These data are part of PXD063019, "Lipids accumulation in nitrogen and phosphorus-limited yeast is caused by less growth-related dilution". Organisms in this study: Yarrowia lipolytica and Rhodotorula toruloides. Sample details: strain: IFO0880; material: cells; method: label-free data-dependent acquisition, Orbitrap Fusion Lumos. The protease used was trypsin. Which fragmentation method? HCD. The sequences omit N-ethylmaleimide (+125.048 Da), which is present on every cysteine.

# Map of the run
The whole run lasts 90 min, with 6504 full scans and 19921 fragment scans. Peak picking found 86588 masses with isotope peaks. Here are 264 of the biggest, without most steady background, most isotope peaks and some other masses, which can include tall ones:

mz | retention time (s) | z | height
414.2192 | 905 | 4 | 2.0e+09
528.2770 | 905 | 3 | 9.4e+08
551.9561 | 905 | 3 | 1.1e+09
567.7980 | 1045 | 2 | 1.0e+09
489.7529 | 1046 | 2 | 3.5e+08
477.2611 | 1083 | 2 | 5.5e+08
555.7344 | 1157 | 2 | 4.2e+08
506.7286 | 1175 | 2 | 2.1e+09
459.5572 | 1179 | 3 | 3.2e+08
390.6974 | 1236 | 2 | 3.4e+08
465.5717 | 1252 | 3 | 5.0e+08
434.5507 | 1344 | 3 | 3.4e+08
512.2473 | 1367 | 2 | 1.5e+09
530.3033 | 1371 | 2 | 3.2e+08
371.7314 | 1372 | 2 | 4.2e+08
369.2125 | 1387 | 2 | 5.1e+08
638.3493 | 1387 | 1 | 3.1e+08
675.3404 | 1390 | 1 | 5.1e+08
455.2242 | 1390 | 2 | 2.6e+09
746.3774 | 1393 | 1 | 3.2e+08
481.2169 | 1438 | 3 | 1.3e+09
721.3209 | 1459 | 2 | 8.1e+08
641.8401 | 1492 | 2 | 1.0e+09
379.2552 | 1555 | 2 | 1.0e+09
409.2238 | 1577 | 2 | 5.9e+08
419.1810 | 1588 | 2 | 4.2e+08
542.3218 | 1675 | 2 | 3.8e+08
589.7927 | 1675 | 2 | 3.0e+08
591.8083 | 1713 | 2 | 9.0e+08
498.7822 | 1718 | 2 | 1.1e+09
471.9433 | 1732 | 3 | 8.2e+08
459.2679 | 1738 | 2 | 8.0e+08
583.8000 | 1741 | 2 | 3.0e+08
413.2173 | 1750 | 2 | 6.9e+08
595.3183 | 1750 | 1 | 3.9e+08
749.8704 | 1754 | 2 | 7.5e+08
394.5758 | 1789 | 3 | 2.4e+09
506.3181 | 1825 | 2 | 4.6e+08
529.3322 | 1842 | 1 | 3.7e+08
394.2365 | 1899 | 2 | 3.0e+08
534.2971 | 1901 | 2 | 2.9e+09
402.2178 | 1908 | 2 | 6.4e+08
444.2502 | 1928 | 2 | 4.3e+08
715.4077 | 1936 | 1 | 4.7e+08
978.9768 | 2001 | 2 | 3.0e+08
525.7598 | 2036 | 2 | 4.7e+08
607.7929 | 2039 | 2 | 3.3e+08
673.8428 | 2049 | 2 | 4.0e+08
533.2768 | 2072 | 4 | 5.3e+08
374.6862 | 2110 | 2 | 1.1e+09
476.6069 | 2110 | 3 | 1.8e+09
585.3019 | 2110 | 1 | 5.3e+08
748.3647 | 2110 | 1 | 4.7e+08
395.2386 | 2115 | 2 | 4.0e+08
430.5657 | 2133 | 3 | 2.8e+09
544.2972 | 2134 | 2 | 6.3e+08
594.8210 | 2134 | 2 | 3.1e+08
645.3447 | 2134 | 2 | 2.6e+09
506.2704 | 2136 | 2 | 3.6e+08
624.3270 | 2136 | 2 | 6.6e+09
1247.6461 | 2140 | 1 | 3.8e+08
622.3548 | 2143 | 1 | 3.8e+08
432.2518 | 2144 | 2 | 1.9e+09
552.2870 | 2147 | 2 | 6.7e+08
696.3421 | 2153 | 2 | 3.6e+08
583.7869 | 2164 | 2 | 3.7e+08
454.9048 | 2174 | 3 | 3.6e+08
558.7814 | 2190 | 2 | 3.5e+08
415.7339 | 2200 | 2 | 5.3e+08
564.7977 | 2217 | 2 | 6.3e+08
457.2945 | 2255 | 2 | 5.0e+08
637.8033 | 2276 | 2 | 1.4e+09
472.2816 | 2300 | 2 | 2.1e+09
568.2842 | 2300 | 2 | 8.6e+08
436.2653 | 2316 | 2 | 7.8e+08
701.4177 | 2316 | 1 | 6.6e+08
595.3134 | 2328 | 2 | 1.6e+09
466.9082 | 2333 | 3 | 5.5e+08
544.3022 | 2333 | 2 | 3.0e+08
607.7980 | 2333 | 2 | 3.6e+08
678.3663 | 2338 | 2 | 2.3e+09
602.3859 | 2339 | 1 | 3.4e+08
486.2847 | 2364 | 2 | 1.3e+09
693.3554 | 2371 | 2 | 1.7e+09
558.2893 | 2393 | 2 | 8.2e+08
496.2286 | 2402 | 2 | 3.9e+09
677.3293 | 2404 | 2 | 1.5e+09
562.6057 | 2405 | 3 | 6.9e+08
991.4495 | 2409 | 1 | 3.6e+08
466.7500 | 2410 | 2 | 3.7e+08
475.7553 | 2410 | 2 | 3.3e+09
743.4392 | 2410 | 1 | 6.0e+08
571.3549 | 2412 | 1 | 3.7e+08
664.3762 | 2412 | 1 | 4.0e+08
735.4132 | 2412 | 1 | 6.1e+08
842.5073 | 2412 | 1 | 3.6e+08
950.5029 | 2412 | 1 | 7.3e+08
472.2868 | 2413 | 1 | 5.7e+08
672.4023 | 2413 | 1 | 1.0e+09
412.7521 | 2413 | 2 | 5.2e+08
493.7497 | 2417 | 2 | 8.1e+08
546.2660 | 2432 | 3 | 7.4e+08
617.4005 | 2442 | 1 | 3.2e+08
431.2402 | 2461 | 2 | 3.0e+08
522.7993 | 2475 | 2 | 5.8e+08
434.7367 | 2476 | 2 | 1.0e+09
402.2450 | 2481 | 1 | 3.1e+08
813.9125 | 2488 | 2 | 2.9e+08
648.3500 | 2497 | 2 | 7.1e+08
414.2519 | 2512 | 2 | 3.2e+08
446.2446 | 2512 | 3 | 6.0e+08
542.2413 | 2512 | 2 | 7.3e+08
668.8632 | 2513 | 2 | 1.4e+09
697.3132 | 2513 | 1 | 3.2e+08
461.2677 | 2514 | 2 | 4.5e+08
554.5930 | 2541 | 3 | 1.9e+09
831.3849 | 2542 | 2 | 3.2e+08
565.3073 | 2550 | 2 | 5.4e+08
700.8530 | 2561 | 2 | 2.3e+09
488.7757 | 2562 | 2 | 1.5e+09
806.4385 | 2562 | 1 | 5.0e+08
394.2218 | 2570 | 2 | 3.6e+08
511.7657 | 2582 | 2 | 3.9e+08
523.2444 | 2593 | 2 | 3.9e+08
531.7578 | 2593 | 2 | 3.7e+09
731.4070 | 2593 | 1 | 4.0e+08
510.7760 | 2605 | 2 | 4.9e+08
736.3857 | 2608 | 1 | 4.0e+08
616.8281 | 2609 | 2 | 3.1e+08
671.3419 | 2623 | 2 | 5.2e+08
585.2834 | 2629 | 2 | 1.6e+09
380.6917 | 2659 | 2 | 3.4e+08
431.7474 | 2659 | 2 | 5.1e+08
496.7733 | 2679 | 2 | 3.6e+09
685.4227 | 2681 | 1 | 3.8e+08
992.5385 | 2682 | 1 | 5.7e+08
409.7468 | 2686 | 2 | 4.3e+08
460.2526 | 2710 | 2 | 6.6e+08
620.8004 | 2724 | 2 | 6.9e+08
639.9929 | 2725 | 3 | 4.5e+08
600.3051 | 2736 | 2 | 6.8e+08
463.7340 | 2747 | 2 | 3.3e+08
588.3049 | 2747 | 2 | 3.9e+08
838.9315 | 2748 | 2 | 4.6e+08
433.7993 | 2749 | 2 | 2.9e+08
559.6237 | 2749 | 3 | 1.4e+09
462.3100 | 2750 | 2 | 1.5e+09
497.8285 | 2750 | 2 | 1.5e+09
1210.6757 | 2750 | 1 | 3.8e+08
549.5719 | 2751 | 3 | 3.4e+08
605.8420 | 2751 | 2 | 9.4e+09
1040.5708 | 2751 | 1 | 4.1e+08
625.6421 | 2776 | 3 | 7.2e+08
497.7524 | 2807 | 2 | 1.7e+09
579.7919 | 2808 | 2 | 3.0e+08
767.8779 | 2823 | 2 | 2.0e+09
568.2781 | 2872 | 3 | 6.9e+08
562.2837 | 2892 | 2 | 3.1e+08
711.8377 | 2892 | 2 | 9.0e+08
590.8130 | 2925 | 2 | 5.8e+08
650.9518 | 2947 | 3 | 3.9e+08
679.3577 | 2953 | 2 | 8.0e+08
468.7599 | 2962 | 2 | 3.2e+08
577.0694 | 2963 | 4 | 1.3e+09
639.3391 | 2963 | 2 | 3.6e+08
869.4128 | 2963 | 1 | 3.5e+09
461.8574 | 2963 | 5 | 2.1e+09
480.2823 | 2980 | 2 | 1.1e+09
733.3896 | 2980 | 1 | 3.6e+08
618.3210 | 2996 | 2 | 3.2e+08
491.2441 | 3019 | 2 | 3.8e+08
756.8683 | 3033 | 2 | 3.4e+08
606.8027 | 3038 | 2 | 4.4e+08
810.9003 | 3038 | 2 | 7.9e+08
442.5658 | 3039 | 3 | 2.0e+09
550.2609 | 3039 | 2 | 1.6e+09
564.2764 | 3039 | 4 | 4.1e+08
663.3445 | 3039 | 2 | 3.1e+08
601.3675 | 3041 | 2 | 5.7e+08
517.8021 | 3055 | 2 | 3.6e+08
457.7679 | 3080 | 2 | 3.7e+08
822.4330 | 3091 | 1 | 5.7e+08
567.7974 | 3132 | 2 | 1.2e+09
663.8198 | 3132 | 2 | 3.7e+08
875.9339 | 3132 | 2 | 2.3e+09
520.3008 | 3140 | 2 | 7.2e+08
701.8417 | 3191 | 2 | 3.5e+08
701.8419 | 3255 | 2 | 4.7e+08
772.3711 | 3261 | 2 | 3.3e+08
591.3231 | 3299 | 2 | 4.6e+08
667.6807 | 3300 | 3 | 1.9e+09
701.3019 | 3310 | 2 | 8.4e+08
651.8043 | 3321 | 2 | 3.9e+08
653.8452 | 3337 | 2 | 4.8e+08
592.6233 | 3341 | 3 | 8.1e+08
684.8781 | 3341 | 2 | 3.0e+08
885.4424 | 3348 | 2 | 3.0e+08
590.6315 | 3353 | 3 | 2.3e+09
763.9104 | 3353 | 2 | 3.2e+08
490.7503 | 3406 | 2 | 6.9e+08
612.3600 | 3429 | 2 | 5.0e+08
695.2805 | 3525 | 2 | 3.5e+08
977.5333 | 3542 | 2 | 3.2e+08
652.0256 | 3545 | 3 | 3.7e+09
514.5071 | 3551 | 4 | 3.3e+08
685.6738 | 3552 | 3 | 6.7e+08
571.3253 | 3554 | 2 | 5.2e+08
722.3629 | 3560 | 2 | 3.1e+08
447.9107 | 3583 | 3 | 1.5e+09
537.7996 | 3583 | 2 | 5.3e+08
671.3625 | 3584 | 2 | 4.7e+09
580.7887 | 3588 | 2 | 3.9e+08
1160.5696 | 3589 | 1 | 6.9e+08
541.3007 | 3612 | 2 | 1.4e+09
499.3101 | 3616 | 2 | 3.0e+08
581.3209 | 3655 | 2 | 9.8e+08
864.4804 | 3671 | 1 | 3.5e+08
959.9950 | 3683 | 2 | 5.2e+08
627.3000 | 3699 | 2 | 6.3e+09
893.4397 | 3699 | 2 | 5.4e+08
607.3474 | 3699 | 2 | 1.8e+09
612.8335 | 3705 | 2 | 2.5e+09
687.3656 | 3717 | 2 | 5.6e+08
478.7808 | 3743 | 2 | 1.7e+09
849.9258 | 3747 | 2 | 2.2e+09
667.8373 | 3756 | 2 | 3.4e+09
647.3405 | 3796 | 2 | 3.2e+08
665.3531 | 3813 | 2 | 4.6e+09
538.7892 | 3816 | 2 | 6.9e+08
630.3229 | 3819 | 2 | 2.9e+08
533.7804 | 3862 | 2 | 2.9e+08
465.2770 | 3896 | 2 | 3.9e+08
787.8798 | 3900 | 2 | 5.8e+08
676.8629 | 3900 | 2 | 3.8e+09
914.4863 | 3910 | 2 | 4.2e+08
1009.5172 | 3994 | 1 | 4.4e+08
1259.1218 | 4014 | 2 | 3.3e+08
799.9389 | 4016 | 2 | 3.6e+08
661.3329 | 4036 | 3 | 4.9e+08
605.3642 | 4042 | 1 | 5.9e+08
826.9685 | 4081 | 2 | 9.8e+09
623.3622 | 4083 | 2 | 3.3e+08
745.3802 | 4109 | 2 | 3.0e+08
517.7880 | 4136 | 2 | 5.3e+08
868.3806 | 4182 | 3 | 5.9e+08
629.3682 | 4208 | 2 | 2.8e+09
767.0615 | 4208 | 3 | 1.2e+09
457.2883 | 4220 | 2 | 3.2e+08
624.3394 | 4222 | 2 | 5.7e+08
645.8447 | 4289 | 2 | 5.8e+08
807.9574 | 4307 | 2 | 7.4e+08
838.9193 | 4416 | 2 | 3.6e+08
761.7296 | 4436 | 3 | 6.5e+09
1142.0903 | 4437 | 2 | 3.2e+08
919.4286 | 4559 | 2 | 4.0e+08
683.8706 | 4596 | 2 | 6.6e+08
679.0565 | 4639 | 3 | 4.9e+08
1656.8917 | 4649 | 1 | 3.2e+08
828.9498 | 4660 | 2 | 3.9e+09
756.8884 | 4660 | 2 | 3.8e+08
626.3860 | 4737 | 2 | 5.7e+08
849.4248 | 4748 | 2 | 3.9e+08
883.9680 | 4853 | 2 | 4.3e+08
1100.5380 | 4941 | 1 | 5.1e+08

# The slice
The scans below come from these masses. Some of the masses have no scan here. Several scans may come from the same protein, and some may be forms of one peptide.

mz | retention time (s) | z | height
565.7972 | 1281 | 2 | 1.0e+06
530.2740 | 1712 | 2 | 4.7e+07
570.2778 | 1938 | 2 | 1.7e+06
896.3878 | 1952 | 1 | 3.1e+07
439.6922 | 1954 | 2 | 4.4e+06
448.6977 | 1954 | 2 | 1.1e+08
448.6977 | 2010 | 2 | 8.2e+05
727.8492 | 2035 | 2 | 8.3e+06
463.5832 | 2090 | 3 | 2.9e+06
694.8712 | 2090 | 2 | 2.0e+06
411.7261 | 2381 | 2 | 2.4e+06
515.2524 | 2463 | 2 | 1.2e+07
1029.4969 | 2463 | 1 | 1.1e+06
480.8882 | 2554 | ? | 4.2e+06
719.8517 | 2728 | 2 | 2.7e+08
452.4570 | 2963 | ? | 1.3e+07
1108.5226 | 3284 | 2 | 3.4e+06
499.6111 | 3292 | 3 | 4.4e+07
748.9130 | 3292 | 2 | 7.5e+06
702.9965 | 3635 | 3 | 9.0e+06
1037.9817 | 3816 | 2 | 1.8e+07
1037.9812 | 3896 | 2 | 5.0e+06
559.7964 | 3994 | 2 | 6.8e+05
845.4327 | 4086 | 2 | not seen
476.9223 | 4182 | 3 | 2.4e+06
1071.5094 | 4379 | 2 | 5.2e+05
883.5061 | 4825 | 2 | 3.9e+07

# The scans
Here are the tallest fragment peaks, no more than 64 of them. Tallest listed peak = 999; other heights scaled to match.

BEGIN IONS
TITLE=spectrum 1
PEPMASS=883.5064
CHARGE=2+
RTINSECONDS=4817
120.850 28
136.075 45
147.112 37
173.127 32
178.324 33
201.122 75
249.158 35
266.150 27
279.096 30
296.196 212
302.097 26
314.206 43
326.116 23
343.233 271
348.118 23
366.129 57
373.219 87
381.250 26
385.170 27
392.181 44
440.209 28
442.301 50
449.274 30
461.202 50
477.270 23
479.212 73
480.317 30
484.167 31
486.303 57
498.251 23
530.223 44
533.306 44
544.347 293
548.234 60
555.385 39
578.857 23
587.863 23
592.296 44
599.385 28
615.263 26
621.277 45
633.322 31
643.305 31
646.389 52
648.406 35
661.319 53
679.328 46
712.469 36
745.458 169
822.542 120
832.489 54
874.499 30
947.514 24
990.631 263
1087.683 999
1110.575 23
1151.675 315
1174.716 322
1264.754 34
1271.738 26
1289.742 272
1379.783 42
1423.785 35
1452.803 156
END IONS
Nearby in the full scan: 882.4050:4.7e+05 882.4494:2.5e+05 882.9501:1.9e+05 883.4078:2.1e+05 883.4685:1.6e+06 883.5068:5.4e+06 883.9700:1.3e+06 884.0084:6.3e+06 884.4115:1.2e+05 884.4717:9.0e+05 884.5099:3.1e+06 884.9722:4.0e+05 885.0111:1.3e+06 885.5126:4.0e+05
Best hit: LSIYDSPPAPAVLVPVK [99%]
Source protein: MICOS complex subunit (RHTO0S_19e00496g, A0A061BNJ2)
Annotated peaks: 136.075 = imm. Y, 147.112 = y1, 173.127 = a2, 201.122 = b2, 266.150 = PPA internal, 279.096 = YD internal, 296.196 = b3-H2O, 314.206 = b3, 343.233 = y3, 348.118 = YDS-H2O internal, 366.129 = YDS internal, 381.250 = PAVL internal, 392.181 = IYD internal, 442.301 = y4, 449.274 = a4, 477.270 = b4, 479.212 = SIYD internal, 480.317 = PAVLV internal, 533.306 = PPAPAV internal, 544.347 = y11(2+), 555.385 = y5, 578.857 = y12-H2O(2+), 587.863 = y12(2+), 592.296 = b5, 661.319 = b6-H2O, 679.328 = b6, 822.542 = y8, 874.499 = p-H2O(2+), 990.631 = y10, 1087.683 = y11, 1174.716 = y12, 1271.738 = y13-H2O, 1289.742 = y13, 1423.785 = b14, 1452.803 = y14
Likely interfering peptide: EAGEDLPENVLLLPTR (2+, m/z 883.47): 373.219 = y3, 486.303 = y4, 599.385 = y5, 615.263 = b6, 712.469 = y6, 1151.675 = y10, 1264.754 = y11, 1379.783 = y12

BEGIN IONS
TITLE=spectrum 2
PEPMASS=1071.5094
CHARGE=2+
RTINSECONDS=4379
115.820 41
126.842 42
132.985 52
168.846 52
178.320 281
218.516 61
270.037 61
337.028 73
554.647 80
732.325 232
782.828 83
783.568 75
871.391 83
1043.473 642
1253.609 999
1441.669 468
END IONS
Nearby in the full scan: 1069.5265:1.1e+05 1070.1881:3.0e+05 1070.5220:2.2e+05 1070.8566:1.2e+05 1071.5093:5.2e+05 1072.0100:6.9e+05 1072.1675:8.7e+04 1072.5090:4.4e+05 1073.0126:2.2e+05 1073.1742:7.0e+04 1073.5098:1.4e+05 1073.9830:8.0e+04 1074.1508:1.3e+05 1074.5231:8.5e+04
Best hit: GDAGISSLGMPIPVDGEQENR [60%]; anything else [40%]
Source protein: BY PROTMAP: gi|342319493|gb|EGU11441.1| Proteophosphoglycan ppg4 [Rhodotorula glutinis ATCC 204091] (FGENESH: predicted gene_13.138, A0A0K3CP30), if the peptide is right
Annotated peaks: 732.325 = y6, 871.391 = b10-H2O, 1043.473 = y9, 1253.609 = y11, 1441.669 = y13

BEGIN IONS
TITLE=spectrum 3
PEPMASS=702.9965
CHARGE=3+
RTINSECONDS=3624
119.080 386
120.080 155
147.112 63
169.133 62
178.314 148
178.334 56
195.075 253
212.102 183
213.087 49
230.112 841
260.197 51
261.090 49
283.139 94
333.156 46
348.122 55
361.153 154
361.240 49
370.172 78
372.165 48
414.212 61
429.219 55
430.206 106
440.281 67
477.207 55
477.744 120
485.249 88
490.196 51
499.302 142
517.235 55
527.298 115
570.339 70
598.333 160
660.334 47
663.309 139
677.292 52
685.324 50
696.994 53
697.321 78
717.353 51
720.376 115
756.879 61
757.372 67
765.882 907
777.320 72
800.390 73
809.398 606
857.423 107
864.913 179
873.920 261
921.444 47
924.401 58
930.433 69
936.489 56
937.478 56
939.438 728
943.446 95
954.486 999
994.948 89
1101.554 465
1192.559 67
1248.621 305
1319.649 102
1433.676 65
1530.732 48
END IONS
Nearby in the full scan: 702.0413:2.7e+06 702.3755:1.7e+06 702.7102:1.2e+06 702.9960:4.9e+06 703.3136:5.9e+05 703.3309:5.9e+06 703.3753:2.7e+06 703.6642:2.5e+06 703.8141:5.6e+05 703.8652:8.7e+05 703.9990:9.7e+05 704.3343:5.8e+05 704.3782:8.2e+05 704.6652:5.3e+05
Best hit: TQMESPNAFFPHTEETLK [99%]
Source protein: BY PROTMAP: gi|342319493|gb|EGU11441.1| Proteophosphoglycan ppg4 [Rhodotorula glutinis ATCC 204091] (FGENESH: predicted gene_13.138, A0A0K3CP30)
Annotated peaks: 120.080 = imm. F, 147.112 = y1, 212.102 = b2-H2O, 213.087 = b2-NH3, 230.112 = b2, 260.197 = y2, 261.090 = ME internal, 283.139 = PNA internal, 333.156 = a3, 348.122 = MES internal, 361.153 = b3, 361.240 = y3, 370.172 = SPNA internal, 429.219 = y7(2+), 430.206 = PNAF internal, 477.744 = y8(2+), 490.196 = b4, 660.334 = y11(2+), 696.994 = p-H2O(3+), 697.321 = p-NH3(3+), 717.353 = y12(2+), 720.376 = y6, 756.879 = y13-H2O(2+), 757.372 = y13-NH3(2+), 765.882 = y13(2+), 800.390 = y14-H2O(2+), 809.398 = y14(2+), 857.423 = y7, 864.913 = y15-H2O(2+), 873.920 = y15(2+), 924.401 = b16(2+), 930.433 = y16-H2O(2+), 939.438 = y16(2+), 954.486 = y8, 994.948 = y17-NH3(2+), 1101.554 = y9, 1248.621 = y10, 1319.649 = y11

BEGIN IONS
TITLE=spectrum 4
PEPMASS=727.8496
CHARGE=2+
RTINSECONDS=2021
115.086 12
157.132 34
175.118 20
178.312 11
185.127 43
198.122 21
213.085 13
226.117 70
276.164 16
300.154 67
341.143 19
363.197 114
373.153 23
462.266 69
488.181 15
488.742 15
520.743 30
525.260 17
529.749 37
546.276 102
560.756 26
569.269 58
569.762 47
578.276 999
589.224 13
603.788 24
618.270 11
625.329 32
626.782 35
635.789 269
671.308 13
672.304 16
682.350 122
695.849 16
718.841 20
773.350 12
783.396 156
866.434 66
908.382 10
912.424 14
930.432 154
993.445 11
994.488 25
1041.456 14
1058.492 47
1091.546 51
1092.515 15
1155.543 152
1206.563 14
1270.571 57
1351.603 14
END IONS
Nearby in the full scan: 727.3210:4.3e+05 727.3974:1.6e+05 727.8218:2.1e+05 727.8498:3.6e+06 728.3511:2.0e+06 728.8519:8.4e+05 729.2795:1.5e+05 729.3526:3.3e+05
Best hit: LADPQM(ox)TGYVSTR [99%]
Source protein: BY PROTMAP: gi|563287610|gb|EGU11446.2| Mitogen-activated protein kinase HOG1 [Rhodotorula glutinis ATCC 204091] (FGENESH: predicted gene_13.145, A0A0K3CLC8)
Annotated peaks: 157.132 = a2, 175.118 = y1, 185.127 = b2, 198.122 = PQ-CO internal, 213.085 = DP internal, 226.117 = PQ internal, 276.164 = y2, 300.154 = b3, 341.143 = DPQ internal, 363.197 = y3, 373.153 = PQM(ox) internal, 462.266 = y4, 488.181 = DPQM(ox) internal, 520.743 = y9-H2O(2+), 525.260 = b5, 529.749 = y9(2+), 546.276 = y10-CH4SO(2+), 569.269 = y10-H2O(2+), 569.762 = y10-NH3(2+), 578.276 = y10(2+), 603.788 = y11-CH4SO(2+), 625.329 = y5, 626.782 = y11-H2O(2+), 635.789 = y11(2+), 671.308 = y12(2+), 672.304 = b6, 682.350 = y6, 695.849 = p-CH4SO(2+), 718.841 = p-H2O(2+), 773.350 = b7, 783.396 = y7, 866.434 = y8-CH4SO, 912.424 = y8-H2O, 930.432 = y8, 994.488 = y9-CH4SO, 1041.456 = y9-NH3, 1058.492 = y9, 1091.546 = y10-CH4SO, 1155.543 = y10, 1270.571 = y11

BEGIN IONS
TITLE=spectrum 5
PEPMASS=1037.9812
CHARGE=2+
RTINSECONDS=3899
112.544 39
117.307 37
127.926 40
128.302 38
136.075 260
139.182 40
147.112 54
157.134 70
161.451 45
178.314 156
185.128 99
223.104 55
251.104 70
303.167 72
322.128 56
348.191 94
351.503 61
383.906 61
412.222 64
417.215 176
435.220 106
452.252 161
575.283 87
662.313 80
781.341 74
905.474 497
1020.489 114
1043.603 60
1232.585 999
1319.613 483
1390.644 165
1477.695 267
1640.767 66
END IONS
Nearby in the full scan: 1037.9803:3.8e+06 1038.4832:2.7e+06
Best hit: ALYSYSASPDDPNEISFAK [99%]
Source protein: SH3 domain-containing protein (AAT19DRAFT_9023, A0A2T0AIV9)
Annotated peaks: 136.075 = imm. Y, 147.112 = y1, 157.134 = a2, 185.128 = b2, 251.104 = YS internal, 348.191 = b3, 417.215 = b4-H2O, 435.220 = b4, 452.252 = y4, 905.474 = y8, 1020.489 = y9, 1232.585 = y11, 1319.613 = y12, 1390.644 = y13, 1477.695 = y14, 1640.767 = y15

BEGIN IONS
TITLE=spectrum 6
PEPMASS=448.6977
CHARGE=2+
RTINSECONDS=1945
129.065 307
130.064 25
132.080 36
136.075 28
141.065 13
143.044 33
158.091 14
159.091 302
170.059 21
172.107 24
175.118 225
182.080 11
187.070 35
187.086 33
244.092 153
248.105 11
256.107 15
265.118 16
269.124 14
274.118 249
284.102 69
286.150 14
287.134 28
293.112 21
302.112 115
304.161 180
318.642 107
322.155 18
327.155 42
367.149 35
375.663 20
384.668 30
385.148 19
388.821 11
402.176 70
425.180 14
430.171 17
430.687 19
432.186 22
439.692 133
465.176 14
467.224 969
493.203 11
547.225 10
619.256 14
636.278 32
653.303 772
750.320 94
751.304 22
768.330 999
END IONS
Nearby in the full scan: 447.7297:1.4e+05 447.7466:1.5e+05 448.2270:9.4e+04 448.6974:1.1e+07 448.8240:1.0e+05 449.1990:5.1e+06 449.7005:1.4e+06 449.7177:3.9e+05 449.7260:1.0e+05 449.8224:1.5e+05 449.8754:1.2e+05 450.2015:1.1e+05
Best hit: GADWYER [99%]
Source protein: NADH:ubiquinone oxidoreductase 30kDa subunit domain-containing protein (AAT19DRAFT_11702, A0A2S9ZWC2)
Annotated peaks: 129.065 = b2, 136.075 = imm. Y, 158.091 = y1-NH3, 159.091 = imm. W, 175.118 = y1, 187.070 = AD internal, 244.092 = b3, 265.118 = YE-CO internal, 274.118 = DW-CO internal, 286.150 = y2-H2O, 287.134 = y2-NH3, 293.112 = YE internal, 302.112 = DW internal, 304.161 = y2, 318.642 = y4-NH3(2+), 327.155 = y4(2+), 375.663 = y5-H2O(2+), 384.668 = y5(2+), 402.176 = a4, 430.171 = b4, 439.692 = p-H2O(2+), 465.176 = DWY internal, 467.224 = y3, 636.278 = y4-NH3, 653.303 = y4, 750.320 = y5-H2O, 751.304 = y5-NH3, 768.330 = y5

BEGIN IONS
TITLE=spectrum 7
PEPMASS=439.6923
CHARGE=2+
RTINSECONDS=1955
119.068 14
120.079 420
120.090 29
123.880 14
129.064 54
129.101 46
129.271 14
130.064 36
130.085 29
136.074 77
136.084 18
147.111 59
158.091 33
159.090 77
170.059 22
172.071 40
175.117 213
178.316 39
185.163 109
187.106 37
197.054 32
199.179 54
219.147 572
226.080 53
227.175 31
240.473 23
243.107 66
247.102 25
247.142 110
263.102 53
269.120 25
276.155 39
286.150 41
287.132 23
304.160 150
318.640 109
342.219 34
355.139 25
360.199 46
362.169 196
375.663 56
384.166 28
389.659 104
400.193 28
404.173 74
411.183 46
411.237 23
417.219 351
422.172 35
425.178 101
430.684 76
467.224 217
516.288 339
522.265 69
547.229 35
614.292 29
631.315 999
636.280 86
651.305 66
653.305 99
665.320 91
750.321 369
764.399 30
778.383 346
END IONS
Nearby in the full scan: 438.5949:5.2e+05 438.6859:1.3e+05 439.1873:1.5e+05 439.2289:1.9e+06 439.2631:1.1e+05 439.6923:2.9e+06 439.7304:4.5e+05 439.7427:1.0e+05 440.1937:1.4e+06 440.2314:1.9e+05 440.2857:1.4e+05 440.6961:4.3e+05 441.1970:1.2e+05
Relative to scan 6, the neutral mass is about 18.01 Da lighter. Recurring here: scan 6's b2, y1, y2, y3 and y4. Moved by the same mass, divided by the ion's charge: scan 6's b3 to 226.080, y5 to 750.321, y5(2+) to 375.663.
Best hit: GAD(-h2o)WYER [90%]
Source protein: NADH:ubiquinone oxidoreductase 30kDa subunit domain-containing protein (AAT19DRAFT_11702, A0A2S9ZWC2)
Annotated peaks: 129.064 = b2, 136.074 = imm. Y, 158.091 = y1-NH3, 159.090 = imm. W, 175.117 = y1, 226.080 = b3, 286.150 = y2-H2O, 287.132 = y2-NH3, 304.160 = y2, 318.640 = y4-NH3(2+), 355.139 = AD(-h2o)W internal, 375.663 = y5(2+), 411.183 = y6(2+), 430.684 = p-H2O(2+), 467.224 = y3, 636.280 = y4-NH3, 653.305 = y4, 750.321 = y5

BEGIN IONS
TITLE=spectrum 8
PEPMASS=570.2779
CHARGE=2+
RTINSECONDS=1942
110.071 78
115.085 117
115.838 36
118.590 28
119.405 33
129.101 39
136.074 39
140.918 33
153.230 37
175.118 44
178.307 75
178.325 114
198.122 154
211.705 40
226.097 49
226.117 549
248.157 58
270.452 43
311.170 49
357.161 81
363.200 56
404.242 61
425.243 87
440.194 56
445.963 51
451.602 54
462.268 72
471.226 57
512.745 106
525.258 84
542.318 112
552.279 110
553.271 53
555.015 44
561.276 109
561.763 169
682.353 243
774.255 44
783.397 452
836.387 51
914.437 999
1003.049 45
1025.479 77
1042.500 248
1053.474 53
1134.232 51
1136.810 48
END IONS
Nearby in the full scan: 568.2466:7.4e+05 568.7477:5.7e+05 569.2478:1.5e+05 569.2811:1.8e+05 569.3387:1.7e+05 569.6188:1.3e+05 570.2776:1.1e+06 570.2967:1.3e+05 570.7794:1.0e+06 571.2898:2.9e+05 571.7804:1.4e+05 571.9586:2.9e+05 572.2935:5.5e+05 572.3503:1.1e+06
Relative to scan 4, this peptide measures about 315.14 Da lighter. The peaks in common include that scan's y1, y3, y4, y6 and y7. Moved by the same mass: that scan's b6 to 357.161 (b3 here).
Best hit: PQMTGYVSTR [99%]
Source protein: BY PROTMAP: gi|563287610|gb|EGU11446.2| Mitogen-activated protein kinase HOG1 [Rhodotorula glutinis ATCC 204091] (FGENESH: predicted gene_13.145, A0A0K3CLC8)
Annotated peaks: 136.074 = imm. Y, 175.118 = y1, 198.122 = a2, 226.117 = b2, 357.161 = b3, 363.200 = y3, 440.194 = b4-H2O, 462.268 = y4, 512.745 = y9-H2O(2+), 561.276 = p-H2O(2+), 561.763 = p-NH3(2+), 682.353 = y6, 783.397 = y7, 914.437 = y8, 1025.479 = y9-NH3, 1042.500 = y9

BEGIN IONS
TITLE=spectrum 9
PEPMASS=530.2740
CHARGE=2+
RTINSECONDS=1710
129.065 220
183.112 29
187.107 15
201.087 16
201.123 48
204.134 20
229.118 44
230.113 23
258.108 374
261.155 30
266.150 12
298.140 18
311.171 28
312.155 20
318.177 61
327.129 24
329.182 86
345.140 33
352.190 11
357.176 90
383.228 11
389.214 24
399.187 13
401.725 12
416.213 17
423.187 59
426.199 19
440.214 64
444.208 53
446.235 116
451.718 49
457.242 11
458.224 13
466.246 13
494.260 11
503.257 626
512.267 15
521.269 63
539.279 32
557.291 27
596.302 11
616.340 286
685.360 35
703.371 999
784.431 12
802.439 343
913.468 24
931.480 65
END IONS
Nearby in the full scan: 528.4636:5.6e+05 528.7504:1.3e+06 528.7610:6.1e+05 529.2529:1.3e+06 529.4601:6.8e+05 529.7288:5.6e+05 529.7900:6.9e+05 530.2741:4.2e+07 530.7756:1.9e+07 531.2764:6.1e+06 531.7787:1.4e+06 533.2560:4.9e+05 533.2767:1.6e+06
Best hit: GAEVSLGGAGGGK [99%]
Source protein: RHTO0S24e01596g1_1 (RHTO0S_24e01596g, A0A061BGW2)
Annotated peaks: 129.065 = b2, 183.112 = SL-H2O internal, 187.107 = y2-NH3, 201.087 = AE internal, 201.123 = SL internal, 204.134 = y2, 229.118 = EV internal, 230.113 = a3, 258.108 = b3, 261.155 = y3, 318.177 = y4, 329.182 = a4, 352.190 = y9(2+), 357.176 = b4, 389.214 = y5, 401.725 = y10(2+), 416.213 = a5, 426.199 = b5-H2O, 444.208 = b5, 446.235 = y6, 457.242 = y11-H2O(2+), 466.246 = y11(2+), 503.257 = y7, 521.269 = p-H2O(2+), 539.279 = b6-H2O, 557.291 = b6, 596.302 = b7-H2O, 616.340 = y8, 685.360 = y9-H2O, 703.371 = y9, 784.431 = y10-H2O, 802.439 = y10, 913.468 = y11-H2O, 931.480 = y11

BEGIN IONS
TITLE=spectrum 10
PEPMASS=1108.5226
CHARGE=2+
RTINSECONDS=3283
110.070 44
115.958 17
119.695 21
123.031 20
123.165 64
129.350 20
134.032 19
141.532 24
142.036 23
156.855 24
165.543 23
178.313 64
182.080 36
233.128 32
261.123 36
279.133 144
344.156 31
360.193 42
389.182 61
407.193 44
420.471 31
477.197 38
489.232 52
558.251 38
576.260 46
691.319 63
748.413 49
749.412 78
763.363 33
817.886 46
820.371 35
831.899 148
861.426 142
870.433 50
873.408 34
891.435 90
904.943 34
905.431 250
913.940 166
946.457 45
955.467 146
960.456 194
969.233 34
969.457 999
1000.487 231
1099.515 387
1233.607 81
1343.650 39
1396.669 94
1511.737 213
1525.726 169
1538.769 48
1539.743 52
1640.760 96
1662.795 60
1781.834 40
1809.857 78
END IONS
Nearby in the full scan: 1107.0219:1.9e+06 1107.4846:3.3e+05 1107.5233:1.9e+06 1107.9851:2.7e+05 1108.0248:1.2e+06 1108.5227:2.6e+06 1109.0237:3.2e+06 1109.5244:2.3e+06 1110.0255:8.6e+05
Best hit: ESPYVEPAGRNPVEHFQPY [99%]
Source protein: NADH:ubiquinone oxidoreductase 30kDa subunit domain-containing protein (AAT19DRAFT_11702, A0A2S9ZWC2)
Annotated peaks: 110.070 = imm. H, 182.080 = y1, 261.123 = y2-H2O, 279.133 = y2, 360.193 = PYV internal, 389.182 = y3-H2O, 407.193 = y3, 477.197 = b4, 489.232 = PYVE internal, 558.251 = b5-H2O, 576.260 = b5, 691.319 = y5, 763.363 = b14(2+), 820.371 = y6, 831.899 = b15(2+), 861.426 = y15-H2O(2+), 870.433 = y15(2+), 873.408 = b8, 905.431 = b16(2+), 960.456 = b17-H2O(2+), 969.457 = b17(2+), 1000.487 = y17(2+), 1099.515 = p-H2O(2+), 1343.650 = y11, 1396.669 = b13, 1511.737 = y13, 1525.726 = b14, 1640.760 = y14, 1662.795 = b15, 1809.857 = b16

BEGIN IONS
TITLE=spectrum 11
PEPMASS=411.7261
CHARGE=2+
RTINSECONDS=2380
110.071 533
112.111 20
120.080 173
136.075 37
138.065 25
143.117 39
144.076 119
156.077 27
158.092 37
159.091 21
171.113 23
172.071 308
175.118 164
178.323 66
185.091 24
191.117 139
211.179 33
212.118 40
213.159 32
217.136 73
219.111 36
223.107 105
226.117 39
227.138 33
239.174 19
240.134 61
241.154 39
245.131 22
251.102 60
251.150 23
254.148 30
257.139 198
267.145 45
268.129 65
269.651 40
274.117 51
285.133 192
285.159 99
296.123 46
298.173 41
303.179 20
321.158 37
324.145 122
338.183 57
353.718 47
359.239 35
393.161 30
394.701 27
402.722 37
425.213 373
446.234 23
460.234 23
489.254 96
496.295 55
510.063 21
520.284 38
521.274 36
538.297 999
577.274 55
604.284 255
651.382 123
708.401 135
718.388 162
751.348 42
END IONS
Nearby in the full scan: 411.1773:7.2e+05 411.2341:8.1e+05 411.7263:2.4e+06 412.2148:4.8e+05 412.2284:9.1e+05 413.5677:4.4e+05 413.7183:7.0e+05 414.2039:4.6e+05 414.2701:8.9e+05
Best hit: NGILSYR [95%]
Source protein: BY PROTMAP: gi|342319493|gb|EGU11441.1| Proteophosphoglycan ppg4 [Rhodotorula glutinis ATCC 204091] (FGENESH: predicted gene_13.138, A0A0K3CP30)
Annotated peaks: 136.075 = imm. Y, 143.117 = GI-CO internal, 144.076 = a2, 158.092 = y1-NH3, 171.113 = GI internal, 172.071 = b2, 175.118 = y1, 223.107 = SY-CO internal, 251.102 = SY internal, 267.145 = b3-H2O, 268.129 = b3-NH3, 269.651 = y4(2+), 285.159 = b3, 321.158 = y2-NH3, 338.183 = y2, 402.722 = p-H2O(2+), 425.213 = y3, 520.284 = y4-H2O, 521.274 = y4-NH3, 538.297 = y4, 651.382 = y5, 708.401 = y6

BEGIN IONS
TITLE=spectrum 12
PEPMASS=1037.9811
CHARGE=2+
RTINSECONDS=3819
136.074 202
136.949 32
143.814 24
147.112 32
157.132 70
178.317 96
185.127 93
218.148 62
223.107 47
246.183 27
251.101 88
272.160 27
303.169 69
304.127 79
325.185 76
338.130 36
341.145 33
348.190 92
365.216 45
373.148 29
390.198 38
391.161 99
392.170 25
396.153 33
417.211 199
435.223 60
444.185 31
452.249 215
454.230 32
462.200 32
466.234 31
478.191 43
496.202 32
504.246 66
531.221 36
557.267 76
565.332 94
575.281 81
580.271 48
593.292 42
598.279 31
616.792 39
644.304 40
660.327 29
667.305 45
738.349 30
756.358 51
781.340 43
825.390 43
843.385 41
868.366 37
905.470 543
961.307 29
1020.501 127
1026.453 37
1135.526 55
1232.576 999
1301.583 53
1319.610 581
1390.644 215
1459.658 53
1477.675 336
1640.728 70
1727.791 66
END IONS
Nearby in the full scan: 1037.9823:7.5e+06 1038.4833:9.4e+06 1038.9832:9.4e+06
The same precursor as scan 5. The peaks in common include scan 5's y1, y4, y8, y9, y11, y12, y13 and y14.
Best hit: ALYSYSASPDDPNEISFAK [99%]
Source protein: SH3 domain-containing protein (AAT19DRAFT_9023, A0A2T0AIV9)
Annotated peaks: 136.074 = imm. Y, 147.112 = y1, 157.132 = a2, 185.127 = b2, 218.148 = y2, 223.107 = YS-CO internal, 251.101 = YS internal, 341.145 = PNE internal, 348.190 = b3, 365.216 = y3, 417.211 = b4-H2O, 435.223 = b4, 452.249 = y4, 454.230 = PNEI internal, 565.332 = y5, 580.271 = b5-H2O, 598.279 = b5, 616.792 = y11(2+), 667.305 = b6-H2O, 738.349 = b7-H2O, 756.358 = b7, 843.385 = b8, 905.470 = y8, 1020.501 = y9, 1135.526 = y10, 1232.576 = y11, 1301.583 = y12-H2O, 1319.610 = y12, 1390.644 = y13, 1459.658 = y14-H2O, 1477.675 = y14, 1640.728 = y15, 1727.791 = y16

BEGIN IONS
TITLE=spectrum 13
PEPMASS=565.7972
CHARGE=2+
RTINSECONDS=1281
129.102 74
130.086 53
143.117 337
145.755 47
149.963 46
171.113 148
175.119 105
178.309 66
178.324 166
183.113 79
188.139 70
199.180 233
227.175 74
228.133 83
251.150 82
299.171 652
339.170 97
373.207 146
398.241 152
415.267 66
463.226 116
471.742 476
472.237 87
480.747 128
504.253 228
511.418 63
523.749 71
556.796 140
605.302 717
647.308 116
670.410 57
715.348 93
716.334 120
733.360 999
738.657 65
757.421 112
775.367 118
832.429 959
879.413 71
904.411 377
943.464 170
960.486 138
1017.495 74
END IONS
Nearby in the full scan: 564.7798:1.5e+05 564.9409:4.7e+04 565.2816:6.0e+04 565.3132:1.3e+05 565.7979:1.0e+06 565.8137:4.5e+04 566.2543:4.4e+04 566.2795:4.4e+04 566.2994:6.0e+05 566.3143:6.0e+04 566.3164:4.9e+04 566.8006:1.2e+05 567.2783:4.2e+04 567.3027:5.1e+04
Best hit: GLQVQTSNQR [98%]
Source protein: BY PROTMAP: gi|472587984|gb|EMS25480.1| Exocyst complex, component Exoc1 [Rhodosporidium toruloides NP11] gi|647401513|emb|CDR47803.1| RHTO0S15e02168g1_1 [Rhodosporidium toruloides] (FGENESH: predicted gene_7.444, A0A0K3CGY4)
Annotated peaks: 143.117 = a2, 171.113 = b2, 175.119 = y1, 228.133 = QV internal, 299.171 = b3, 398.241 = b4, 471.742 = y8-H2O(2+), 472.237 = y8-NH3(2+), 480.747 = y8(2+), 504.253 = y4, 556.796 = p-H2O(2+), 605.302 = y5, 715.348 = y6-H2O, 716.334 = y6-NH3, 733.360 = y6, 832.429 = y7, 943.464 = y8-NH3, 960.486 = y8
Likely interfering peptide: LLEQQTNER (2+, m/z 565.79): 227.175 = b2, 647.308 = y5, 775.367 = y6, 904.411 = y7, 1017.495 = y8

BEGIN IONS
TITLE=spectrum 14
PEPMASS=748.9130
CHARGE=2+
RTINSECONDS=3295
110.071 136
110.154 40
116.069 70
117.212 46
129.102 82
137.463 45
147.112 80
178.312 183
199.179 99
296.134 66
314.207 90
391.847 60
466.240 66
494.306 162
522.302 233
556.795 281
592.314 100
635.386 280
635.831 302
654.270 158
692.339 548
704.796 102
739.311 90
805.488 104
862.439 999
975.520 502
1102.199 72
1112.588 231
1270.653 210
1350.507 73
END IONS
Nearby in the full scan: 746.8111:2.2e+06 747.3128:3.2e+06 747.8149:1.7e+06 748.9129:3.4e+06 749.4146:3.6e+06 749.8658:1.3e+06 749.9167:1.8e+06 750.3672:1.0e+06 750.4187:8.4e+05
Best hit: LISAHLGIPEQYR [99%]
Source protein: MICOS complex subunit (RHTO0S_19e00496g, A0A061BNJ2)
Annotated peaks: 110.071 = imm. H, 199.179 = a2, 296.134 = SAH internal, 314.207 = b3, 466.240 = y3, 494.306 = a5, 522.302 = b5, 556.795 = y9(2+), 592.314 = y10(2+), 635.386 = b6, 635.831 = y11(2+), 692.339 = y5, 805.488 = b8, 862.439 = y7, 975.520 = y8, 1112.588 = y9, 1270.653 = y11

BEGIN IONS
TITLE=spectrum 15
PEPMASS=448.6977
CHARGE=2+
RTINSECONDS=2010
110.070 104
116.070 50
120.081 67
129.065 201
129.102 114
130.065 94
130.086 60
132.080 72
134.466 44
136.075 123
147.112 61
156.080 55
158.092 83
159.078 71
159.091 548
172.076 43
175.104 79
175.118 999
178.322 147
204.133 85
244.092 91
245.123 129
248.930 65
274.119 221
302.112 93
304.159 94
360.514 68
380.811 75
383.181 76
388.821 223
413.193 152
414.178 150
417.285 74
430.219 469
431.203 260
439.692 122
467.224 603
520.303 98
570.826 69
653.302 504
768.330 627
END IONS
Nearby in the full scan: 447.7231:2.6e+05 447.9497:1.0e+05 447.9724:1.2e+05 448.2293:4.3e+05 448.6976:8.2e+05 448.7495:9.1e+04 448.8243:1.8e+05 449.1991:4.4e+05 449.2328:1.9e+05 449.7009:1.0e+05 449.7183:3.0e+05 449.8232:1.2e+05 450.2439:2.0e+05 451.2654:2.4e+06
The same precursor as scan 6. Shared peaks include that scan's b2, b3, y1, y2, y3, y4 and y5.
Best hit: GADWYER [98%]
Source protein: NADH:ubiquinone oxidoreductase 30kDa subunit domain-containing protein (AAT19DRAFT_11702, A0A2S9ZWC2)
Annotated peaks: 129.065 = b2, 136.075 = imm. Y, 158.092 = y1-NH3, 159.091 = imm. W, 175.118 = y1, 244.092 = b3, 274.119 = DW-CO internal, 302.112 = DW internal, 304.159 = y2, 439.692 = p-H2O(2+), 467.224 = y3, 653.302 = y4, 768.330 = y5

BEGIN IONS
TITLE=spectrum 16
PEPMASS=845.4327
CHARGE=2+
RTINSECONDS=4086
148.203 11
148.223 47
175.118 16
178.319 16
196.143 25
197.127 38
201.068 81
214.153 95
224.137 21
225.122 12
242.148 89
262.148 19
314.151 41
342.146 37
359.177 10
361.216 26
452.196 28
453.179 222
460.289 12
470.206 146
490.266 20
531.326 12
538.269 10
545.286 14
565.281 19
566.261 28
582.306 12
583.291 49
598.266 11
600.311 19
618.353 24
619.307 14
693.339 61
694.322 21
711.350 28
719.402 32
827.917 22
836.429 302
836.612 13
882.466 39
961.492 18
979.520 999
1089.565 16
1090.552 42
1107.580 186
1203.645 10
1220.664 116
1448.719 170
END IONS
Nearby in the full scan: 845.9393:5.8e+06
Best hit: QLCLQPYTSAVVSR [99%]
Source protein: RHTO0S24e01596g1_1 (RHTO0S_24e01596g, A0A061BGW2)
Annotated peaks: 175.118 = y1, 214.153 = a2, 224.137 = b2-H2O, 225.122 = b2-NH3, 242.148 = b2, 262.148 = y2, 314.151 = LC-CO internal, 342.146 = LC internal, 361.216 = y3, 452.196 = b3-H2O, 453.179 = b3-NH3, 460.289 = y4, 470.206 = b3, 490.266 = y9(2+), 531.326 = y5, 545.286 = y10-H2O(2+), 565.281 = b4-H2O, 566.261 = b4-NH3, 583.291 = b4, 618.353 = y6, 619.307 = PYTSAV internal, 693.339 = b5-H2O, 694.322 = b5-NH3, 711.350 = b5, 719.402 = y7, 836.429 = p-H2O(2+), 882.466 = y8, 961.492 = y9-H2O, 979.520 = y9, 1089.565 = y10-H2O, 1090.552 = y10-NH3, 1107.580 = y10, 1203.645 = y11-NH3, 1220.664 = y11, 1448.719 = y12

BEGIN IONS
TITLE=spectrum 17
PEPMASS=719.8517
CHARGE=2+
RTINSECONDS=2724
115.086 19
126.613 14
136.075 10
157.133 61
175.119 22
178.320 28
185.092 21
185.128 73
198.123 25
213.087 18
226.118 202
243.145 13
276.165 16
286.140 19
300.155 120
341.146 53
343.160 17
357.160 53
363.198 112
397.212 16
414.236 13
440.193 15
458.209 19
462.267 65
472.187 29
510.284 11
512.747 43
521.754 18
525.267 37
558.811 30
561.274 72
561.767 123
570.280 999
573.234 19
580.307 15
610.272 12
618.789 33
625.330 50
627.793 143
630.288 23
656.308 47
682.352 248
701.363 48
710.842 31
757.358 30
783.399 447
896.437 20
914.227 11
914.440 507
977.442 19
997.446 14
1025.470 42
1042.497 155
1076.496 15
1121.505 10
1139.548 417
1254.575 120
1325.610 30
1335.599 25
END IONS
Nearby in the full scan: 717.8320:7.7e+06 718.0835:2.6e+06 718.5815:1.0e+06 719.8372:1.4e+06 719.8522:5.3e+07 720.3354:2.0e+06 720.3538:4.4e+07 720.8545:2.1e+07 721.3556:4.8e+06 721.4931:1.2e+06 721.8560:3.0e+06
Relative to scan 4, this peptide measures about 16.00 Da lighter. Recurring here: scan 4's b5, y1, y2, y3, y4, y5, y6 and y7. Moved by the same mass, divided by the ion's charge: that scan's b6 to 656.308, b7 to 757.358, y8 to 914.440, y9 to 1042.497, y9(2+) to 521.754.
Best hit: LADPQMTGYVSTR [99%]
Source protein: BY PROTMAP: gi|563287610|gb|EGU11446.2| Mitogen-activated protein kinase HOG1 [Rhodotorula glutinis ATCC 204091] (FGENESH: predicted gene_13.145, A0A0K3CLC8)
Annotated peaks: 136.075 = imm. Y, 157.133 = a2, 175.119 = y1, 185.092 = DP-CO internal, 185.128 = b2, 198.123 = PQ-CO internal, 213.087 = DP internal, 226.118 = PQ internal, 276.165 = y2, 300.155 = b3, 341.146 = DPQ internal, 357.160 = PQM internal, 363.198 = y3, 397.212 = b4, 458.209 = PQMT internal, 462.267 = y4, 472.187 = DPQM internal, 512.747 = y9-H2O(2+), 521.754 = y9(2+), 525.267 = b5, 561.274 = y10-H2O(2+), 561.767 = y10-NH3(2+), 570.280 = y10(2+), 618.789 = y11-H2O(2+), 625.330 = y5, 627.793 = y11(2+), 656.308 = b6, 682.352 = y6, 710.842 = p-H2O(2+), 757.358 = b7, 783.399 = y7, 896.437 = y8-H2O, 914.440 = y8, 977.442 = b9, 1025.470 = y9-NH3, 1042.497 = y9, 1139.548 = y10, 1254.575 = y11, 1325.610 = y12

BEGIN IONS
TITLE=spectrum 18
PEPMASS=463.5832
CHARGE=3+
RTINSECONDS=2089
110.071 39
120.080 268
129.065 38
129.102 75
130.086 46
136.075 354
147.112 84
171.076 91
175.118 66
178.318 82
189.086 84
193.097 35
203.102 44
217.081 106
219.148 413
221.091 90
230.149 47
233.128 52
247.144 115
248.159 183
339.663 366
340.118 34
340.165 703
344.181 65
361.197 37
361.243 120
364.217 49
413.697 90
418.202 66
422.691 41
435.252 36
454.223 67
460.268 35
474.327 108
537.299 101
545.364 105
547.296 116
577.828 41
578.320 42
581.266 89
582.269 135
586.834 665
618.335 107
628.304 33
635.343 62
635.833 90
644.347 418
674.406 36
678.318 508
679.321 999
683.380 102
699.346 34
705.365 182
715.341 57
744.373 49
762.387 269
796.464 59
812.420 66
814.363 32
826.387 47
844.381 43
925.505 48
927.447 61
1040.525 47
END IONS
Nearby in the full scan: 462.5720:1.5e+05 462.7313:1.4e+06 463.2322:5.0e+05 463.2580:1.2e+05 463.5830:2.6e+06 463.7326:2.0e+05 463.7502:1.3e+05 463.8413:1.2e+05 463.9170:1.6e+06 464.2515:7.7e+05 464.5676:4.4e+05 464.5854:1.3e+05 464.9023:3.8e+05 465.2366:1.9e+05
Best hit: TDVRENEALLTK [99%]
Source protein: DNA-directed RNA polymerase III subunit RPC3 (Rt10032_c17g5914, A0A511KNH2)
Annotated peaks: 129.102 = y1-H2O, 130.086 = y1-NH3, 147.112 = y1, 189.086 = a2, 217.081 = b2, 230.149 = y2-H2O, 248.159 = y2, 361.243 = y3, 422.691 = b7(2+), 474.327 = y4, 537.299 = y9(2+), 545.364 = y5, 577.828 = y10-H2O(2+), 578.320 = y10-NH3(2+), 586.834 = y10(2+), 635.343 = y11-H2O(2+), 635.833 = y11-NH3(2+), 644.347 = y11(2+), 674.406 = y6, 715.341 = b6, 844.381 = b7
Likely interfering peptide: YGSASVWR (2+, m/z 463.23): 175.118 = y1, 221.091 = b2, 361.197 = y2, 460.268 = y3, 547.296 = y4, 618.335 = y5, 705.365 = y6, 762.387 = y7

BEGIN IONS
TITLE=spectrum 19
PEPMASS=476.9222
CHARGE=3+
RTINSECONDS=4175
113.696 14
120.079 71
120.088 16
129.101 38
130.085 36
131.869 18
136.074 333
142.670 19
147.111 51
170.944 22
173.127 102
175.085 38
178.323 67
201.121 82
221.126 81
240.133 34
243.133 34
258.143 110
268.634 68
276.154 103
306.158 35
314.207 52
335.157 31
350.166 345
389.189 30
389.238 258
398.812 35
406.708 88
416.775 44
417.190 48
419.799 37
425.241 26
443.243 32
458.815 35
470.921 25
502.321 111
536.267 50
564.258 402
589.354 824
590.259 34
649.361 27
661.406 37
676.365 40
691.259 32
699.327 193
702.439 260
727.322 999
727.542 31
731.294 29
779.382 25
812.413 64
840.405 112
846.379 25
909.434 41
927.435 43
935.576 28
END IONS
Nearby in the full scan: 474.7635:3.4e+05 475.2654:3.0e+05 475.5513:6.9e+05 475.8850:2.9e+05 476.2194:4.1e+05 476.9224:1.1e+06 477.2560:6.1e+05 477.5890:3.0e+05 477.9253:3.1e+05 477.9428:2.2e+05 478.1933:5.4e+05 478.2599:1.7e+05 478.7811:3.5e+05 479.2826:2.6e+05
Best hit: MREFYISILEK [99%]
Source protein: Cytochrome P450 (FGENESH: predicted gene_3.89, A0A0K3CAX2)
Annotated peaks: 120.079 = imm. F, 129.101 = y1-H2O, 130.085 = y1-NH3, 136.074 = imm. Y, 147.111 = y1, 173.127 = IS-CO internal, 201.121 = IS internal, 243.133 = LE internal, 258.143 = y2-H2O, 276.154 = y2, 314.207 = ISI internal, 389.238 = y3, 417.190 = b3, 470.921 = p-H2O(3+), 502.321 = y4, 536.267 = a4, 564.258 = b4, 589.354 = y5, 649.361 = y10(2+), 699.327 = a5, 702.439 = y6, 727.322 = b5, 812.413 = a6, 840.405 = b6, 909.434 = b7-H2O, 927.435 = b7

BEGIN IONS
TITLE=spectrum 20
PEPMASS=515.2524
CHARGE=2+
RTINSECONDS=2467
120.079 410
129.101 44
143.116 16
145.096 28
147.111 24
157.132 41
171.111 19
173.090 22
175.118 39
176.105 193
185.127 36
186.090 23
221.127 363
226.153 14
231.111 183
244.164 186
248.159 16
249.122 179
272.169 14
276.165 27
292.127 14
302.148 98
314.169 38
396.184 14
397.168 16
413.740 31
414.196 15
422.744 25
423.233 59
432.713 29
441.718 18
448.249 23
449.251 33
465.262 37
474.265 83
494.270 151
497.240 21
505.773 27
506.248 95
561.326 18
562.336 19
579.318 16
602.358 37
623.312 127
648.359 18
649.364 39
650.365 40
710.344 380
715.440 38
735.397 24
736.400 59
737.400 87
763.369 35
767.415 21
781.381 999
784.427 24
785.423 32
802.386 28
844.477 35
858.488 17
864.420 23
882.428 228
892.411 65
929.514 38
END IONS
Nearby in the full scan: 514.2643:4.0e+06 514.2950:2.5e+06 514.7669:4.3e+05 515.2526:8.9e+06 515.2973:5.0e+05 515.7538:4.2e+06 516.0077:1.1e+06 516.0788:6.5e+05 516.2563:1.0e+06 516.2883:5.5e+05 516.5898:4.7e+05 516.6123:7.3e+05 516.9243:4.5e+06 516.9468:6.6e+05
Best hit: FTASEAFTR [99%]
Source protein: BY PROTMAP: gi|472587984|gb|EMS25480.1| Exocyst complex, component Exoc1 [Rhodosporidium toruloides NP11] gi|647401513|emb|CDR47803.1| RHTO0S15e02168g1_1 [Rhodosporidium toruloides] (FGENESH: predicted gene_7.444, A0A0K3CGY4)
Annotated peaks: 120.079 = imm. F, 145.096 = TA-CO internal, 173.090 = TA internal, 175.118 = y1, 221.127 = a2, 231.111 = b2-H2O, 249.122 = b2, 276.165 = y2, 302.148 = b3-H2O, 423.233 = y3, 432.713 = y8-H2O(2+), 441.718 = y8(2+), 494.270 = y4, 506.248 = p-H2O(2+), 623.312 = y5, 710.344 = y6, 763.369 = y7-H2O, 781.381 = y7, 864.420 = y8-H2O, 882.428 = y8

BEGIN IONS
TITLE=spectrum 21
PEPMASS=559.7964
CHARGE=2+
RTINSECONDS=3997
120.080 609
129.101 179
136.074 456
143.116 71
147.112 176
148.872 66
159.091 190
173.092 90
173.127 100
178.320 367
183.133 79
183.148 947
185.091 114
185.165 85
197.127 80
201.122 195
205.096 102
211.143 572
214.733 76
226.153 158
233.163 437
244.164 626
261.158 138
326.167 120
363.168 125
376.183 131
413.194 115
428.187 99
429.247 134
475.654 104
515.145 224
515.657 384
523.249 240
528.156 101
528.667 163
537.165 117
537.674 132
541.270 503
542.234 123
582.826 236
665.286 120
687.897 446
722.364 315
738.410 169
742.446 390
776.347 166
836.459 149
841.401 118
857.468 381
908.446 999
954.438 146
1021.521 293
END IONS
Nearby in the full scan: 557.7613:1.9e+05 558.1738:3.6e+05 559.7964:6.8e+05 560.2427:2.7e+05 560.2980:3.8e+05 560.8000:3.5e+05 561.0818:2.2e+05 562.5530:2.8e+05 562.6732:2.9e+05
Best hit: unidentified

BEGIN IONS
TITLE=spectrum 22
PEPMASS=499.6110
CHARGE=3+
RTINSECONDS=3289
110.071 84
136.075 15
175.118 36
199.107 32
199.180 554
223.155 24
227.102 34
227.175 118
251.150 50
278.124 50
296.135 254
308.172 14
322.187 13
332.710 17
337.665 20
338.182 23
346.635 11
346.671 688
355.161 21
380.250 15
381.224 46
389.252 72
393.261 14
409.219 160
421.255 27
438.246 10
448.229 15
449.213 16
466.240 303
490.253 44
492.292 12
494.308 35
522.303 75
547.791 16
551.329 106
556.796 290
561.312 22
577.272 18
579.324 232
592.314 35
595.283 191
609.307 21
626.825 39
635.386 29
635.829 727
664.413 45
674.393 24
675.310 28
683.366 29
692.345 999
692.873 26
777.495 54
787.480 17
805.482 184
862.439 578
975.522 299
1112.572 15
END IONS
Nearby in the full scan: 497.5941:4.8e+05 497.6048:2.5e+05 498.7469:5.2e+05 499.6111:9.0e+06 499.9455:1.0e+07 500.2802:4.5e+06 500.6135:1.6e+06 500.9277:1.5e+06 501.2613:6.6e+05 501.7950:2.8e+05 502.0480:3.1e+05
Same neutral mass as scan 14, at another charge and at about the same time. Shared peaks include scan 14's b5, b6, y3, y7, y8, y9(2+), y10(2+) and y11(2+).
Best hit: LISAHLGIPEQYR [99%]
Source protein: MICOS complex subunit (RHTO0S_19e00496g, A0A061BNJ2)
Annotated peaks: 110.071 = imm. H, 136.075 = imm. Y, 175.118 = y1, 199.107 = PE-CO internal, 199.180 = a2, 223.155 = HL-CO internal, 227.102 = PE internal, 227.175 = b2, 251.150 = HL internal, 278.124 = SAH-H2O internal, 296.135 = SAH internal, 308.172 = HLG internal, 322.187 = AHL internal, 337.665 = y5-H2O(2+), 338.182 = y2, 346.671 = y5(2+), 355.161 = PEQ internal, 409.219 = ISAH internal, 421.255 = HLGI internal, 448.229 = y3-H2O, 449.213 = y3-NH3, 466.240 = y3, 494.308 = a5, 522.303 = b5, 547.791 = y9-H2O(2+), 556.796 = y9(2+), 577.272 = y4-H2O, 592.314 = y10(2+), 595.283 = y4, 626.825 = y11-H2O(2+), 635.386 = b6, 635.829 = y11(2+), 674.393 = b7-H2O, 675.310 = y5-NH3, 683.366 = y12-H2O(2+), 787.480 = b8-H2O, 862.439 = y7, 975.522 = y8

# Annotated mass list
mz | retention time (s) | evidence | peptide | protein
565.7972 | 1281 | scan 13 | GLQVQTSNQR | BY PROTMAP: gi|472587984|gb|EMS25480.1| Exocyst complex, component Exoc1 [Rhodosporidium toruloides NP11] gi|647401513|emb|CDR47803.1| RHTO0S15e02168g1_1 [Rhodosporidium toruloides] (A0A0K3CGY4)
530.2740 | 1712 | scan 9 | GAEVSLGGAGGGK | RHTO0S24e01596g1_1 (A0A061BGW2)
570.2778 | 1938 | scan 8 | PQMTGYVSTR | BY PROTMAP: gi|563287610|gb|EGU11446.2| Mitogen-activated protein kinase HOG1 [Rhodotorula glutinis ATCC 204091] (A0A0K3CLC8)
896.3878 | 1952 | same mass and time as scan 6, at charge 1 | GADWYER | NADH:ubiquinone oxidoreductase 30kDa subunit domain-containing protein (A0A2S9ZWC2)
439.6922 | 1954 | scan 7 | GAD(-h2o)WYER | NADH:ubiquinone oxidoreductase 30kDa subunit domain-containing protein (A0A2S9ZWC2)
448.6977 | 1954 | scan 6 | GADWYER | NADH:ubiquinone oxidoreductase 30kDa subunit domain-containing protein (A0A2S9ZWC2)
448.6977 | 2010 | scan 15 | GADWYER | NADH:ubiquinone oxidoreductase 30kDa subunit domain-containing protein (A0A2S9ZWC2)
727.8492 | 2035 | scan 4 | LADPQM(ox)TGYVSTR | BY PROTMAP: gi|563287610|gb|EGU11446.2| Mitogen-activated protein kinase HOG1 [Rhodotorula glutinis ATCC 204091] (A0A0K3CLC8)
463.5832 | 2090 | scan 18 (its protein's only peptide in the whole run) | TDVRENEALLTK | DNA-directed RNA polymerase III subunit RPC3 (A0A511KNH2) (rests on one peptide)
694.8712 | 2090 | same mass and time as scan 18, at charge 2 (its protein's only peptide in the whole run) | TDVRENEALLTK | DNA-directed RNA polymerase III subunit RPC3 (A0A511KNH2) (rests on one peptide)
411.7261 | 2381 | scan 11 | NGILSYR | BY PROTMAP: gi|342319493|gb|EGU11441.1| Proteophosphoglycan ppg4 [Rhodotorula glutinis ATCC 204091] (A0A0K3CP30)
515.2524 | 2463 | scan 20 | FTASEAFTR | BY PROTMAP: gi|472587984|gb|EMS25480.1| Exocyst complex, component Exoc1 [Rhodosporidium toruloides NP11] gi|647401513|emb|CDR47803.1| RHTO0S15e02168g1_1 [Rhodosporidium toruloides] (A0A0K3CGY4)
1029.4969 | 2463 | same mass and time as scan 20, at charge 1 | FTASEAFTR | BY PROTMAP: gi|472587984|gb|EMS25480.1| Exocyst complex, component Exoc1 [Rhodosporidium toruloides NP11] gi|647401513|emb|CDR47803.1| RHTO0S15e02168g1_1 [Rhodosporidium toruloides] (A0A0K3CGY4)
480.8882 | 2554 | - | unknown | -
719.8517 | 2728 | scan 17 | LADPQMTGYVSTR | BY PROTMAP: gi|563287610|gb|EGU11446.2| Mitogen-activated protein kinase HOG1 [Rhodotorula glutinis ATCC 204091] (A0A0K3CLC8)
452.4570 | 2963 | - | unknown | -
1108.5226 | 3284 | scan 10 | ESPYVEPAGRNPVEHFQPY | NADH:ubiquinone oxidoreductase 30kDa subunit domain-containing protein (A0A2S9ZWC2)
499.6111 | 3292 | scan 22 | LISAHLGIPEQYR | MICOS complex subunit (A0A061BNJ2)
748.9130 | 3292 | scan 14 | LISAHLGIPEQYR | MICOS complex subunit (A0A061BNJ2)
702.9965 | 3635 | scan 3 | TQMESPNAFFPHTEETLK | BY PROTMAP: gi|342319493|gb|EGU11441.1| Proteophosphoglycan ppg4 [Rhodotorula glutinis ATCC 204091] (A0A0K3CP30)
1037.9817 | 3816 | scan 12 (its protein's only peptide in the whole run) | ALYSYSASPDDPNEISFAK | SH3 domain-containing protein (A0A2T0AIV9) (rests on one peptide)
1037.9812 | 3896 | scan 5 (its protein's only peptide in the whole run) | ALYSYSASPDDPNEISFAK | SH3 domain-containing protein (A0A2T0AIV9) (rests on one peptide)
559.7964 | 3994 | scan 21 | unknown | -
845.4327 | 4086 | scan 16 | QLCLQPYTSAVVSR | RHTO0S24e01596g1_1 (A0A061BGW2)
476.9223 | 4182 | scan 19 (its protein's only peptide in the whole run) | MREFYISILEK | Cytochrome P450 (A0A0K3CAX2) (rests on one peptide)
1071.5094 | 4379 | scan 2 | GDAGISSLGMPIPVDGEQENR (uncertain) | BY PROTMAP: gi|342319493|gb|EGU11441.1| Proteophosphoglycan ppg4 [Rhodotorula glutinis ATCC 204091] (A0A0K3CP30), if the peptide is right
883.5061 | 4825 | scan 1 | LSIYDSPPAPAVLVPVK | MICOS complex subunit (A0A061BNJ2)

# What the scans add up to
- Scans 1, 14 and 22: 2 peptides of MICOS complex subunit (RHTO0S_19e00496g, A0A061BNJ2). These scans cover residues 50-66 and 166-178 of its 204 residues.
- Scans 3 and 11: 2 peptides of BY PROTMAP: gi|342319493|gb|EGU11441.1| Proteophosphoglycan ppg4 [Rhodotorula glutinis ATCC 204091] (FGENESH: predicted gene_13.138, A0A0K3CP30). These scans cover residues 261-267 and 955-972 of its 1161 residues. Scan 2 may belong here too.
- Scans 4, 8 and 17: 2 peptides of BY PROTMAP: gi|563287610|gb|EGU11446.2| Mitogen-activated protein kinase HOG1 [Rhodotorula glutinis ATCC 204091] (FGENESH: predicted gene_13.145, A0A0K3CLC8). These scans cover residues 630-642 of its 791 residues.
- Scans 6, 7, 10 and 15: 2 peptides of NADH:ubiquinone oxidoreductase 30kDa subunit domain-containing protein (AAT19DRAFT_11702, A0A2S9ZWC2). These scans cover residues 50-68 and 175-181 of its 289 residues.
- Scans 9 and 16: 2 peptides of RHTO0S24e01596g1_1 (RHTO0S_24e01596g, A0A061BGW2). These scans cover residues 168-180 and 1168-1181 of its 2101 residues.
- Scans 13 and 20: 2 peptides of BY PROTMAP: gi|472587984|gb|EMS25480.1| Exocyst complex, component Exoc1 [Rhodosporidium toruloides NP11] gi|647401513|emb|CDR47803.1| RHTO0S15e02168g1_1 [Rhodosporidium toruloides] (FGENESH: predicted gene_7.444, A0A0K3CGY4). These scans cover residues 533-542 and 759-767 of its 1164 residues.